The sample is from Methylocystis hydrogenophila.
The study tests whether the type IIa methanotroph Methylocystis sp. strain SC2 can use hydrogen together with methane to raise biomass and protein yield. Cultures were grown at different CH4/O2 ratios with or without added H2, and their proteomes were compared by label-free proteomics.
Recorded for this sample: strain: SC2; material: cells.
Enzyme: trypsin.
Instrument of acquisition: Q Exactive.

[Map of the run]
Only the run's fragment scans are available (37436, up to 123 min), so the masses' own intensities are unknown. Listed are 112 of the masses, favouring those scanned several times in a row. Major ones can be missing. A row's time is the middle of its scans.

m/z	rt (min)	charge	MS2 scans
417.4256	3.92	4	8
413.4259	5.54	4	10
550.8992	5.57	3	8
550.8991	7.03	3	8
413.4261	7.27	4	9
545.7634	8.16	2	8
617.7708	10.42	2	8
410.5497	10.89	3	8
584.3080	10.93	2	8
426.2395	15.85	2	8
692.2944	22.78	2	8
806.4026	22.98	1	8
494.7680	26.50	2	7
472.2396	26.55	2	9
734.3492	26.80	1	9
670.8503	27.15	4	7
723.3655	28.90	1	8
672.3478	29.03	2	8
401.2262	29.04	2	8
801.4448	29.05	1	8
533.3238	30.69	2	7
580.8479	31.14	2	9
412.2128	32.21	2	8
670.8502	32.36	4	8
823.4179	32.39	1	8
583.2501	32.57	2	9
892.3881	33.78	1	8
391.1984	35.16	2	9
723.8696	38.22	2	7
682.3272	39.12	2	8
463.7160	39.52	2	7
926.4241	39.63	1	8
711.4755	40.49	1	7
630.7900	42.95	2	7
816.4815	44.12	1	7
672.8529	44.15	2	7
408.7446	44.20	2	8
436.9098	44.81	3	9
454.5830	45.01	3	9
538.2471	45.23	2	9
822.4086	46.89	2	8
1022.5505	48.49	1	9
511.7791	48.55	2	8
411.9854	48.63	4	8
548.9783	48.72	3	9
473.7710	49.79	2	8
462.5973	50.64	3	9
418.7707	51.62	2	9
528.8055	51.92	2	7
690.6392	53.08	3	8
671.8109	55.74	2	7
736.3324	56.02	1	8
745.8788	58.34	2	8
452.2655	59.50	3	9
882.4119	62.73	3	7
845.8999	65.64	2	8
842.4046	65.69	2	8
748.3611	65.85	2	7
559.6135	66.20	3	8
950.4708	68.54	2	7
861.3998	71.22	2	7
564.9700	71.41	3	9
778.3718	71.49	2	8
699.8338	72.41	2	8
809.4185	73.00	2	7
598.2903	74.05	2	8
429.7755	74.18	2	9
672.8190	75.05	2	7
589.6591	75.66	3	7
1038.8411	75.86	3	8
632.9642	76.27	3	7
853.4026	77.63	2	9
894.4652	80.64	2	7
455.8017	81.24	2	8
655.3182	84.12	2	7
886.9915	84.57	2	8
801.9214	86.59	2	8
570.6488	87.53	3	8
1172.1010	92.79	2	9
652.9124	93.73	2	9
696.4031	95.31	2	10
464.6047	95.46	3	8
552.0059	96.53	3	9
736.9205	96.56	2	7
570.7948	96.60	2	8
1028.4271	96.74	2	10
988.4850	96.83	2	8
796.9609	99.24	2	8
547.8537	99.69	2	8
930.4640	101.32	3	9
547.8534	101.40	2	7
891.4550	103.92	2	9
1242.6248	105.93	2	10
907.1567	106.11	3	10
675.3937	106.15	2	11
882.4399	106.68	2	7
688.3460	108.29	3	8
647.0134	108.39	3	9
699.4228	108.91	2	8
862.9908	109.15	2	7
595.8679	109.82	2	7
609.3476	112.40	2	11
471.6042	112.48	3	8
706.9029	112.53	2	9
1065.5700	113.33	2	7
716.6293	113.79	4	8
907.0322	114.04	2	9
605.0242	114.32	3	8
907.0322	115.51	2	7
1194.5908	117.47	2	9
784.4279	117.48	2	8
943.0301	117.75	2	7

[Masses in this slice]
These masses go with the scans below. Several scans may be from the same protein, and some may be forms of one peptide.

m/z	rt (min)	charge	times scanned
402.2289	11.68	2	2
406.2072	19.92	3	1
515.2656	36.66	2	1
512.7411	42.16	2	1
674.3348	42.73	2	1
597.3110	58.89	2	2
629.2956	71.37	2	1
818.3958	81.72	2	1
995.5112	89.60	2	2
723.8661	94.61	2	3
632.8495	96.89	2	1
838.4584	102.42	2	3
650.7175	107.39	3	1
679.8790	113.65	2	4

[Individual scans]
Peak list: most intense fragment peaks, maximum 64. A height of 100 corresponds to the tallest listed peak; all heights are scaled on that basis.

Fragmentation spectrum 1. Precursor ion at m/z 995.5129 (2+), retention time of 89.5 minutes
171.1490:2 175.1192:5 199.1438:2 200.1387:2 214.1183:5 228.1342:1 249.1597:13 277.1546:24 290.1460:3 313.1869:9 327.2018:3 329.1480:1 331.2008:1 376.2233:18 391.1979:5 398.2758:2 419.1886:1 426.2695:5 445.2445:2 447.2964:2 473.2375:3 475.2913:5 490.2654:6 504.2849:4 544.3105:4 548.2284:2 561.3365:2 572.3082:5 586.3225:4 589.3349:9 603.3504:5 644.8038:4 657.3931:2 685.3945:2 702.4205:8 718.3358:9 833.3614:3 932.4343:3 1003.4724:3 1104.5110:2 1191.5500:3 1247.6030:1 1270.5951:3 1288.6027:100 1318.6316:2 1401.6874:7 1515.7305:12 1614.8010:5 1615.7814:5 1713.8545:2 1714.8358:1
Assigned peaks: nothing assigned
Top hit: unknown

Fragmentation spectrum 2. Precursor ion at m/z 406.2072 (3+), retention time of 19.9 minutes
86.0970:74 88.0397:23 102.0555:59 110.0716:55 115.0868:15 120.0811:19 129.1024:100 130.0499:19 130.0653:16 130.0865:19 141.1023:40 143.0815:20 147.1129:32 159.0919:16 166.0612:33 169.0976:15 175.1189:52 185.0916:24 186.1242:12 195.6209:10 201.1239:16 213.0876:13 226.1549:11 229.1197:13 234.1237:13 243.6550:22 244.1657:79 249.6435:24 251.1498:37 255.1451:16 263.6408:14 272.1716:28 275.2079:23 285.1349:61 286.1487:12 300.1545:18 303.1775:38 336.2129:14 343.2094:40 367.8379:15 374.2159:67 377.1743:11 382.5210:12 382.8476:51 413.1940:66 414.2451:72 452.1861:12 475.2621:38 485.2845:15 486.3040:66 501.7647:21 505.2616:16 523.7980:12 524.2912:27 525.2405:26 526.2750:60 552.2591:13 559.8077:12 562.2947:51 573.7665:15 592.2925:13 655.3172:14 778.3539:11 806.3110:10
Assigned peaks: 175.12 y1; 303.18 y2; 374.22 y3; 475.26 y4; 562.29 y5; 285.13 b2; 413.19 b3; 526.28 b4; 263.64 b4^2; 655.32 b5; 286.15 y2-NH3; 86.10 imm(L/I); 102.06 imm(E); 110.07 imm(H); 120.08 imm(F)
Top hit: FHQLESTAQR (99%)
Protein: L,D-transpeptidase family protein (F7D13_03950, A0ABX6EEJ6, Methylocystis rosea)

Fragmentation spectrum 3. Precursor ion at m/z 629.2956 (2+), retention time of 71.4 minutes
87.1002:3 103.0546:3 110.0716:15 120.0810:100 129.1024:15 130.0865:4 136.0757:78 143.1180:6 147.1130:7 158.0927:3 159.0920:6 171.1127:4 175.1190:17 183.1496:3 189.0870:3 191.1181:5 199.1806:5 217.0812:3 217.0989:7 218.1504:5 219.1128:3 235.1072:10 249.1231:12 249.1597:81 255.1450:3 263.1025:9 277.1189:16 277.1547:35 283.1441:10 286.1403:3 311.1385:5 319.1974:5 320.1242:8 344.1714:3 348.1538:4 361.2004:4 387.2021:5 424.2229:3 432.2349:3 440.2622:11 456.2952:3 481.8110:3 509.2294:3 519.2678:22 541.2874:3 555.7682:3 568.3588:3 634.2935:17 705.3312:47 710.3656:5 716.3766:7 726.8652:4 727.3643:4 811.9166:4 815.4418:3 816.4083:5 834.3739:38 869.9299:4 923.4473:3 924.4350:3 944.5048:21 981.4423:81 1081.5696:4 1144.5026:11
Assigned peaks: 175.12 y1; 361.20 y2; 432.23 y3; 519.27 y4; 634.29 y5; 705.33 y6; 834.37 y7; 981.44 y8; 1144.50 y9; 277.15 b2; 424.22 b3; 158.09 y1-NH3; 344.17 y2-NH3; 249.16 a2; 249.12 internal-FE-CO; 277.12 internal-FE; 283.14 internal-YF-CO; 311.14 internal-YF; 348.15 internal-FEA; 120.08 imm(F); 136.08 imm(Y); 159.09 imm(W)
Top hit: LYFEADSAWR (99%)
Protein: TlpA family protein disulfide reductase (EHO51_13010, A0A3G8MBN3, Methylocystis rosea)
Looks chimeric with: FDGLANWHPDVQSVTAK (3+), giving 147.11 y1; 218.15 y2; 263.10 b2; 319.20 y3; 320.12 b3; 944.50 y9; 1081.57 y10

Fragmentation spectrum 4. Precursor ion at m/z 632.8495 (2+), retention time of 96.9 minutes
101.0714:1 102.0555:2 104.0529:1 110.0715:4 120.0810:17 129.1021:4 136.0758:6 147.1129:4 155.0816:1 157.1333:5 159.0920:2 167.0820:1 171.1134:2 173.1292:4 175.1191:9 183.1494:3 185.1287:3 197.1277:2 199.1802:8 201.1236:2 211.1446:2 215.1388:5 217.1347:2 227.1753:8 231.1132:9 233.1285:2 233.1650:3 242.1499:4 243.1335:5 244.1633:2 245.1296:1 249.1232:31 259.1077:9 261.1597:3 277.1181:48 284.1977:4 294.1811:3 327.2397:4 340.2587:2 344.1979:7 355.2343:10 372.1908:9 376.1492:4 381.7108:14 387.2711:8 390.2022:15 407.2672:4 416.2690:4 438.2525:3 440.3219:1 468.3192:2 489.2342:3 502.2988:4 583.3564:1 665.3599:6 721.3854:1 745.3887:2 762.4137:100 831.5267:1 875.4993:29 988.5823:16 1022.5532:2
Assigned peaks: 175.12 y1; 387.27 y3; 502.30 y4; 665.36 y5; 762.41 y6; 381.71 y6^2; 875.50 y7; 438.25 y7^2; 988.58 y8; 277.12 b2; 390.20 b3; 259.11 b2-H2O; 372.19 b3-H2O; 745.39 b6-H2O; 102.06 a1; 249.12 a2; 183.15 internal-LP-CO; 199.18 internal-IL-CO; 211.14 internal-LP; 227.18 internal-IL; 233.17 internal-FI-CO; 261.16 internal-FI; 376.15 internal-PYD; 489.23 internal-LPYD; 120.08 imm(F); 136.08 imm(Y)
Top hit: EFILPYDIVR (99%)
Protein: Ava_C0101 and related proteins (F7D13_13650, A0ABX6EJW9, Methylocystis rosea)

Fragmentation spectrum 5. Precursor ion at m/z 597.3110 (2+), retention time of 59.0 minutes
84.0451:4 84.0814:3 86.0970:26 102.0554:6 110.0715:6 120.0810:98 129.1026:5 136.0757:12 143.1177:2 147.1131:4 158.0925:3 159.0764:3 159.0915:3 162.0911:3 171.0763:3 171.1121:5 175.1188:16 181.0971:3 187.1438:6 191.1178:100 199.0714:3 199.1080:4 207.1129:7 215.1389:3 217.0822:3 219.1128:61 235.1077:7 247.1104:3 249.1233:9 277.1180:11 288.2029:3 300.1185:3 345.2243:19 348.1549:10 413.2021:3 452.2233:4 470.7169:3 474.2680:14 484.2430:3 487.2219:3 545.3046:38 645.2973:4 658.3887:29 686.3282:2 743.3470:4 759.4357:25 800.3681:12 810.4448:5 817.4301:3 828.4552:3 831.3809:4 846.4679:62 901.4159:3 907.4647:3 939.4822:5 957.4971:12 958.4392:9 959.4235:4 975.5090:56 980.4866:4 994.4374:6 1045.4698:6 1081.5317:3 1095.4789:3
Assigned peaks: 175.12 y1; 288.20 y2; 345.22 y3; 474.27 y4; 545.30 y5; 658.39 y6; 759.44 y7; 846.47 y8; 975.51 y9; 219.11 b2; 348.15 b3; 158.09 y1-NH3; 828.46 y8-H2O; 957.50 y9-H2O; 831.38 b8-H2O; 191.12 a2; 143.12 internal-GI-CO; 171.11 internal-GI; 187.14 internal-TL-CO; 199.07 internal-ES-H2O; 215.14 internal-TL; 217.08 internal-ES; 249.12 internal-FE-CO; 277.12 internal-FE; 84.05 imm(E-H2O); 86.10 imm(L/I); 102.06 imm(E); 120.08 imm(F)
Top hit: AFESTLAEGIR (99%)
Protein: Enoyl-CoA hydratase (F7D13_01605, A0ABX6EEA7, Methylocystis rosea)

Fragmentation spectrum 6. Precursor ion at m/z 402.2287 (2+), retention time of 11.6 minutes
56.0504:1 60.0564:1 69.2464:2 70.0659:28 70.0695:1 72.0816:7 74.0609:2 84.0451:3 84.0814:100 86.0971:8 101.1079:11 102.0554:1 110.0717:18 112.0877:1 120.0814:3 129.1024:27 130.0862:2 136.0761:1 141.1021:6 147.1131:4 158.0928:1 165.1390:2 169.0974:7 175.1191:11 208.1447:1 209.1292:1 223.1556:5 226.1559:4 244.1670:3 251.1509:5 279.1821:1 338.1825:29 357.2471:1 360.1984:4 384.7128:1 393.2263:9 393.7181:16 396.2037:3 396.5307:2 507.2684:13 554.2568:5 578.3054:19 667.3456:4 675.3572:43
Assigned peaks: 175.12 y1; 360.20 y3; 507.27 y4; 578.31 y5; 675.36 y6; 338.18 y6^2; 226.16 b2; 158.09 y1-NH3; 208.14 b2-H2O; 209.13 b2-NH3; 279.18 b3-H2O; 101.11 a1; 393.23 parent-H2O^2; 393.72 parent-NH3^2; 141.10 internal-PA-CO; 169.10 internal-PA; 70.07 imm(P); 84.08 imm(K-NH3); 112.09 imm(R-NH3); 120.08 imm(F)
Top hit: KPAFANR (99%)
Protein: Enoyl-CoA hydratase (F7D13_01605, A0ABX6EEA7, Methylocystis rosea)

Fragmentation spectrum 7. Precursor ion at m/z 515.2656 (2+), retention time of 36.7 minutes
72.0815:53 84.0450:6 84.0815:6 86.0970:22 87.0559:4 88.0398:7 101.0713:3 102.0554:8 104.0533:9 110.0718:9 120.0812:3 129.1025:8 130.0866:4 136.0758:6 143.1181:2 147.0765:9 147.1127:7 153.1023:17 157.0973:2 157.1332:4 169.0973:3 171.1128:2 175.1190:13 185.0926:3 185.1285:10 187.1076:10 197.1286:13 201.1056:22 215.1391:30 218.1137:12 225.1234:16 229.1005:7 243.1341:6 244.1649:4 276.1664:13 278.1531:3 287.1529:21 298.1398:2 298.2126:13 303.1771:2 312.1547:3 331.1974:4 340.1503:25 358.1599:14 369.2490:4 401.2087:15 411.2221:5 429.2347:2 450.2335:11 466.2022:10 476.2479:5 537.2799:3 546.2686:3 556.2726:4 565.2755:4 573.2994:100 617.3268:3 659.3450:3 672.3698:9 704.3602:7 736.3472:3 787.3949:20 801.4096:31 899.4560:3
Assigned peaks: 175.12 y1; 276.17 y2; 476.25 y4; 573.30 y5; 287.15 y5^2; 672.37 y6; 787.39 y7; 243.13 b2; 358.16 b3; 556.27 y5-NH3; 225.12 b2-H2O; 340.15 b3-H2O; 736.35 b7-H2O; 102.06 a1; 215.14 a2; 169.10 internal-PA; 197.13 internal-VP; 298.14 internal-PAE; 312.15 internal-DVP; 72.08 imm(V); 84.05 imm(E-H2O); 86.10 imm(L/I); 88.04 imm(D)
Top hit: ELDVPAETR (99%)
Protein: L,D-transpeptidase family protein (F7D13_03950, A0ABX6EEJ6, Methylocystis rosea)

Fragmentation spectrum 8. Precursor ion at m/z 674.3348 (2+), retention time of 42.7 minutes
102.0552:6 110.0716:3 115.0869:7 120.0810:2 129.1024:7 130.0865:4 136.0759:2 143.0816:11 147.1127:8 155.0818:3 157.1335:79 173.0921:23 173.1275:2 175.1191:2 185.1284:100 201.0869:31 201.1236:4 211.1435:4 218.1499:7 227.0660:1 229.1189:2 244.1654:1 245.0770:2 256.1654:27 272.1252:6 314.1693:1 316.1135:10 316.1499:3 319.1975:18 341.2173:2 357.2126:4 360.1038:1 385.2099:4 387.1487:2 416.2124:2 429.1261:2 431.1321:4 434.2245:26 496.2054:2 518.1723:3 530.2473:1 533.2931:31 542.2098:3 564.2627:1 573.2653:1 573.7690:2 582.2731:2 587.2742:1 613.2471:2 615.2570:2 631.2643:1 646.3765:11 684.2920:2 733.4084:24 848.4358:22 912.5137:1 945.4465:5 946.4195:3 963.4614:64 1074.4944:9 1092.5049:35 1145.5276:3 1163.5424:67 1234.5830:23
Assigned peaks: 147.11 y1; 218.15 y2; 319.20 y3; 434.22 y4; 533.29 y5; 646.38 y6; 733.41 y7; 848.44 y8; 963.46 y9; 1092.50 y10; 1163.54 y11; 582.27 y11^2; 1234.58 y12; 185.13 b2; 256.17 b3; 385.21 b4; 615.26 b6; 129.10 y1-H2O; 130.09 y1-NH3; 201.12 y2-NH3; 416.21 y4-H2O; 945.45 y9-H2O; 1074.49 y10-H2O; 1145.53 y11-H2O; 573.27 y11-H2O^2; 157.13 a2; 357.21 a4; 115.09 internal-AA-CO; 143.08 internal-AA; 155.08 internal-TA-H2O; 173.09 internal-TA; 201.09 internal-AE; 227.07 internal-ED-H2O; 245.08 internal-ED; 272.13 internal-AAE; 316.11 internal-AED; 316.15 internal-DSL; 360.10 internal-EDD; 387.15 internal-AAED; 102.06 imm(E)
Top hit: LAAEDDSLVDTAK (99%)
Protein: L,D-transpeptidase family protein (F7D13_03950, A0ABX6EEJ6, Methylocystis rosea)

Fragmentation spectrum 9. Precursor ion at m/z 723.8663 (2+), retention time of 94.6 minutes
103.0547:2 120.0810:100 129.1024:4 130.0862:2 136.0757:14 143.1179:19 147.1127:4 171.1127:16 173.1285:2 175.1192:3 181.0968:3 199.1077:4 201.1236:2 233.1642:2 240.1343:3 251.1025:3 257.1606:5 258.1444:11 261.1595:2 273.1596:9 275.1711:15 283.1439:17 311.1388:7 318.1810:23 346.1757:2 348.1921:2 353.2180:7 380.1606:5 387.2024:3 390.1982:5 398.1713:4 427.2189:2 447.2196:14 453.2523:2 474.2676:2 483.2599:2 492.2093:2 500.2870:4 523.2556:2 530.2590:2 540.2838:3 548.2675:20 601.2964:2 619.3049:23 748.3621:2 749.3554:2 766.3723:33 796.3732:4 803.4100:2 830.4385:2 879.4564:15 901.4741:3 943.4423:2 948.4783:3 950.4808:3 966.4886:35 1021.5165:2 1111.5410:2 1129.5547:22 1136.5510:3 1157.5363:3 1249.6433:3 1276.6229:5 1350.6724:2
Assigned peaks: 147.11 y1; 275.17 y2; 390.20 y3; 447.22 y4; 548.27 y5; 619.30 y6; 766.37 y7; 879.46 y8; 966.49 y9; 1129.55 y10; 1276.62 y11; 171.11 b2; 318.18 b3; 129.10 y1-H2O; 130.09 y1-NH3; 257.16 y2-H2O; 258.14 y2-NH3; 530.26 y5-H2O; 601.30 y6-H2O; 748.36 y7-H2O; 948.48 y9-H2O; 1111.54 y10-H2O; 143.12 a2; 173.13 internal-SL-CO; 201.12 internal-SL; 233.16 internal-LF-CO; 251.10 internal-YS; 261.16 internal-LF; 283.14 internal-FY-CO; 311.14 internal-FY; 348.19 internal-SLF; 380.16 internal-FYS-H2O; 398.17 internal-FYS; 120.08 imm(F); 136.08 imm(Y)
Top hit: GLFYSLFATGDQK (99%)
Protein: Enoyl-CoA hydratase (F7D13_01605, A0ABX6EEA7, Methylocystis rosea)

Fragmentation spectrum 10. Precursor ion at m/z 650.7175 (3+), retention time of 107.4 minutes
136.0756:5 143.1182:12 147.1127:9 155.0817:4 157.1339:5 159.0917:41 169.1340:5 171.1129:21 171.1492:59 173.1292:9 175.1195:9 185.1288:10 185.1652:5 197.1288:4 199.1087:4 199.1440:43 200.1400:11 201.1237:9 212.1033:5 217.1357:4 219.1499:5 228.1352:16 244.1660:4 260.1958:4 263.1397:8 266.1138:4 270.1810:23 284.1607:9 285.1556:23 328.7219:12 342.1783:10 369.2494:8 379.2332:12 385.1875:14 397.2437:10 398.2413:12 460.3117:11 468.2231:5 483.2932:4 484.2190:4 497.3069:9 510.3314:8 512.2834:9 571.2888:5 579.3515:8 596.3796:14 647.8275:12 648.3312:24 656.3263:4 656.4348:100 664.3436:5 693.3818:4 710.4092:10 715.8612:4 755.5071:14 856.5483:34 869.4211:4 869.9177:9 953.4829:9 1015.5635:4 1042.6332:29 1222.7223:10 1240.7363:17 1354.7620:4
Assigned peaks: 147.11 y1; 260.20 y2; 460.31 y4; 656.43 y6; 328.72 y6^2; 755.51 y7; 856.55 y8; 1042.63 y9; 1240.74 y11; 1354.76 y12; 199.14 b2; 270.18 b3; 369.25 b4; 483.29 b5; 596.38 b6; 710.41 b7; 1222.72 y11-H2O; 579.35 b6-NH3; 693.38 b7-NH3; 171.15 a2; 143.12 internal-VA-CO; 169.13 internal-VP-CO; 171.11 internal-VA; 173.13 internal-TV-CO; 197.13 internal-VP; 199.11 internal-PT; 200.14 internal-NI-CO; 201.12 internal-TV; 212.10 internal-NP; 228.14 internal-NI; 284.16 internal-PVS; 285.16 internal-AVN; 342.18 internal-NIN; 385.19 internal-PTW; 397.24 internal-TVPV; 398.24 internal-AVNI; 510.33 internal-PVSII; 159.09 imm(W)
Top hit: VVAVNINPTWTVPVSIIK (99%)
Protein: L,D-transpeptidase family protein (F7D13_03950, A0ABX6EEJ6, Methylocystis rosea)

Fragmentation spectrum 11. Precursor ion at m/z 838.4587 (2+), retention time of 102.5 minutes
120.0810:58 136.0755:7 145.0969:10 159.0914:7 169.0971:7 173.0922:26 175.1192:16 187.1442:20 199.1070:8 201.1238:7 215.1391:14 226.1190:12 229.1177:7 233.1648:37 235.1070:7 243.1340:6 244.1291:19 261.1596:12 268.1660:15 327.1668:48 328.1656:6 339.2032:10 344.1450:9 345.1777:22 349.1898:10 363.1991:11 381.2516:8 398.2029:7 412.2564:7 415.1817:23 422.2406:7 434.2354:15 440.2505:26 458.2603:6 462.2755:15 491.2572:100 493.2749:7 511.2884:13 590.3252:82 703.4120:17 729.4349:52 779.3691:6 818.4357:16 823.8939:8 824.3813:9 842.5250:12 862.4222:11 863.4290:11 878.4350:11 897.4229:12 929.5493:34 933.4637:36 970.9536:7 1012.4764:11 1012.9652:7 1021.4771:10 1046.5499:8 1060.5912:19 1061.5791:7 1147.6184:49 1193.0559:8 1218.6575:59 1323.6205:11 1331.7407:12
Assigned peaks: 349.19 y3; 462.28 y4; 729.43 y7; 842.53 y8; 929.55 y9; 1060.59 y10; 1147.62 y11; 1218.66 y12; 1331.74 y13; 173.09 b2; 244.13 b3; 345.18 b4; 458.26 b5; 201.12 y2-NH3; 226.12 b3-H2O; 327.17 b4-H2O; 440.25 b5-H2O; 511.29 b6-H2O; 145.10 a2; 268.17 internal-PAV; 381.25 internal-LPAV
Top hit: TAATIASMSLPAVIMAK (99%)
Protein: Enoyl-CoA hydratase (F7D13_01605, A0ABX6EEA7, Methylocystis rosea)

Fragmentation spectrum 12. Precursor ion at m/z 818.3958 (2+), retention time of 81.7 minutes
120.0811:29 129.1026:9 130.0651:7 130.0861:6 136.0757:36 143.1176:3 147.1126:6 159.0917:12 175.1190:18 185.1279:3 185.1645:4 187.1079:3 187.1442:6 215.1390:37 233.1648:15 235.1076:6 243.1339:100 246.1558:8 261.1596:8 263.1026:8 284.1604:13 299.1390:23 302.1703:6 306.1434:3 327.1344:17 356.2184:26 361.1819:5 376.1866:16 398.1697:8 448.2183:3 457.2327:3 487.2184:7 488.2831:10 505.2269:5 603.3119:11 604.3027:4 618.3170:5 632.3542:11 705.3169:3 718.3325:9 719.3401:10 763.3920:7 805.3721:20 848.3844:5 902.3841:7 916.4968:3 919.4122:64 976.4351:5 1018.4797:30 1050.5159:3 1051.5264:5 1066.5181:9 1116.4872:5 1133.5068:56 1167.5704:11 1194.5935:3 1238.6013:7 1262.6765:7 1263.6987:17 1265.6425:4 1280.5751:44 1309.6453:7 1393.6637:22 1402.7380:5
Assigned peaks: 175.12 y1; 246.16 y2; 488.28 y4; 603.31 y5; 718.33 y6; 805.37 y7; 919.41 y8; 1018.48 y9; 1133.51 y10; 1280.58 y11; 1393.66 y12; 243.13 b2; 356.22 b3; 618.32 b5; 902.38 y8-NH3; 1116.49 y10-NH3; 215.14 a2; 185.13 internal-LA; 233.16 internal-LF-CO; 235.11 internal-FD-CO; 261.16 internal-LF; 263.10 internal-FD; 376.19 internal-LFD; 505.23 internal-ELFD; 120.08 imm(F)
Top hit: IELFDVNSDDELAR (99%)
Protein: SMC-Scp complex subunit ScpB (scpB, A0A3G8M4J9, Methylocystis rosea)

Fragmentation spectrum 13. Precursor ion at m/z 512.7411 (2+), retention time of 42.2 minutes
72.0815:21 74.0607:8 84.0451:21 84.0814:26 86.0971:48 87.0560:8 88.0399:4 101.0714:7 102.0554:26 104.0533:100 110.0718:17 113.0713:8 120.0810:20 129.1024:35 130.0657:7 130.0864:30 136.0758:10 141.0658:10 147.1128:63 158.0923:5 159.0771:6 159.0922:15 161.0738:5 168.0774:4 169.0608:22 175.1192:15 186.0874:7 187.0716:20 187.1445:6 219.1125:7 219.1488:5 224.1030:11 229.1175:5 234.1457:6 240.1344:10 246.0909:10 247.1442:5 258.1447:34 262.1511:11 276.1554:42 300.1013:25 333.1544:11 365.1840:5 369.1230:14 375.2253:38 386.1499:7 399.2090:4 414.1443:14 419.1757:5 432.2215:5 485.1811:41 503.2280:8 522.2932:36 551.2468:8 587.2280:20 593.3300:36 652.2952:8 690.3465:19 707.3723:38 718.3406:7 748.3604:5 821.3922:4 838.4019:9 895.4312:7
Assigned peaks: 147.11 y1; 276.16 y2; 375.23 y3; 522.29 y4; 593.33 y5; 707.37 y6; 895.43 y8; 187.07 b2; 129.10 y1-H2O; 130.09 y1-NH3; 258.14 y2-H2O; 690.35 y6-NH3; 821.39 y7-NH3; 169.06 b2-H2O; 300.10 b3-H2O; 414.14 b4-H2O; 485.18 b5-H2O; 102.06 a1; 159.08 a2; 158.09 internal-NA-CO; 186.09 internal-NA; 219.11 internal-AF; 219.15 internal-FV-CO; 229.12 internal-VE; 246.09 internal-MN; 247.14 internal-FV; 333.15 internal-NAF; 432.22 internal-NAFV; 72.08 imm(V); 84.05 imm(E-H2O); 84.08 imm(K-NH3); 87.06 imm(N); 104.05 imm(M); 120.08 imm(F)
Top hit: EGMNAFVEK (99%)
Protein: Enoyl-CoA hydratase (F7D13_01605, A0ABX6EEA7, Methylocystis rosea)

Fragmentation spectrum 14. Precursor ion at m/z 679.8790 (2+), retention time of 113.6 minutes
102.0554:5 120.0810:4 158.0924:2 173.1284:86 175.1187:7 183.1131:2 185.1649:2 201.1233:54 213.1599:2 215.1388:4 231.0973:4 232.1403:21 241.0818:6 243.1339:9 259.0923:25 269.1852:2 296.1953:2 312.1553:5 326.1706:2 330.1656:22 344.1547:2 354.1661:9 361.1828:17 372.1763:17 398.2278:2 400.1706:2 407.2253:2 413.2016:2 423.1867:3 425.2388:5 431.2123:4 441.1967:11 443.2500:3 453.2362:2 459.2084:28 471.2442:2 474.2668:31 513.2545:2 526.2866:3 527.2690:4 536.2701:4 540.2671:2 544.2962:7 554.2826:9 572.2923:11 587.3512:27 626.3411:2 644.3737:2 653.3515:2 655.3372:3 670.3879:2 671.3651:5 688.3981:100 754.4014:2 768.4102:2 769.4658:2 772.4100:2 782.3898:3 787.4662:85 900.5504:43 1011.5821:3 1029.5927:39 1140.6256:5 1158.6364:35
Assigned peaks: nothing assigned
Top hit: no reliable match

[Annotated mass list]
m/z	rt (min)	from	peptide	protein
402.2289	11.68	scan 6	KPAFANR	Enoyl-CoA hydratase (A0ABX6EEA7)
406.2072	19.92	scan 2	FHQLESTAQR	L,D-transpeptidase family protein (A0ABX6EEJ6)
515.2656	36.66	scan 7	ELDVPAETR	L,D-transpeptidase family protein (A0ABX6EEJ6)
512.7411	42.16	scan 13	EGMNAFVEK	Enoyl-CoA hydratase (A0ABX6EEA7)
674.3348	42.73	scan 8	LAAEDDSLVDTAK	L,D-transpeptidase family protein (A0ABX6EEJ6)
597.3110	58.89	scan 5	AFESTLAEGIR	Enoyl-CoA hydratase (A0ABX6EEA7)
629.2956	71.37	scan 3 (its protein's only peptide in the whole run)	LYFEADSAWR	TlpA family protein disulfide reductase (A0A3G8MBN3) (rests on one peptide)
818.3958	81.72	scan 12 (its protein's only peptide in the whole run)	IELFDVNSDDELAR	scpB (rests on one peptide)
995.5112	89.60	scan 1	unknown	-
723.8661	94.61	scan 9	GLFYSLFATGDQK	Enoyl-CoA hydratase (A0ABX6EEA7)
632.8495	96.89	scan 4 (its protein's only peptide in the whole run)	EFILPYDIVR	Ava_C0101 and related proteins (A0ABX6EJW9) (rests on one peptide)
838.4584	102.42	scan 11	TAATIASMSLPAVIMAK	Enoyl-CoA hydratase (A0ABX6EEA7)
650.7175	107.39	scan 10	VVAVNINPTWTVPVSIIK	L,D-transpeptidase family protein (A0ABX6EEJ6)
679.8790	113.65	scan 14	unknown	-

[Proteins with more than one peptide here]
- Scans 2, 7, 8 and 10: 4 peptides of L,D-transpeptidase family protein (F7D13_03950, A0ABX6EEJ6, Methylocystis rosea). These scans cover residues 164-176, 209-227 and 279-296 of its 467 residues.
- Scans 5, 6, 9, 11 and 13: 5 peptides of Enoyl-CoA hydratase (F7D13_01605, A0ABX6EEA7, Methylocystis rosea). These scans cover residues 192-208, 214-224, 228-249 and 251-257 of its 257 residues.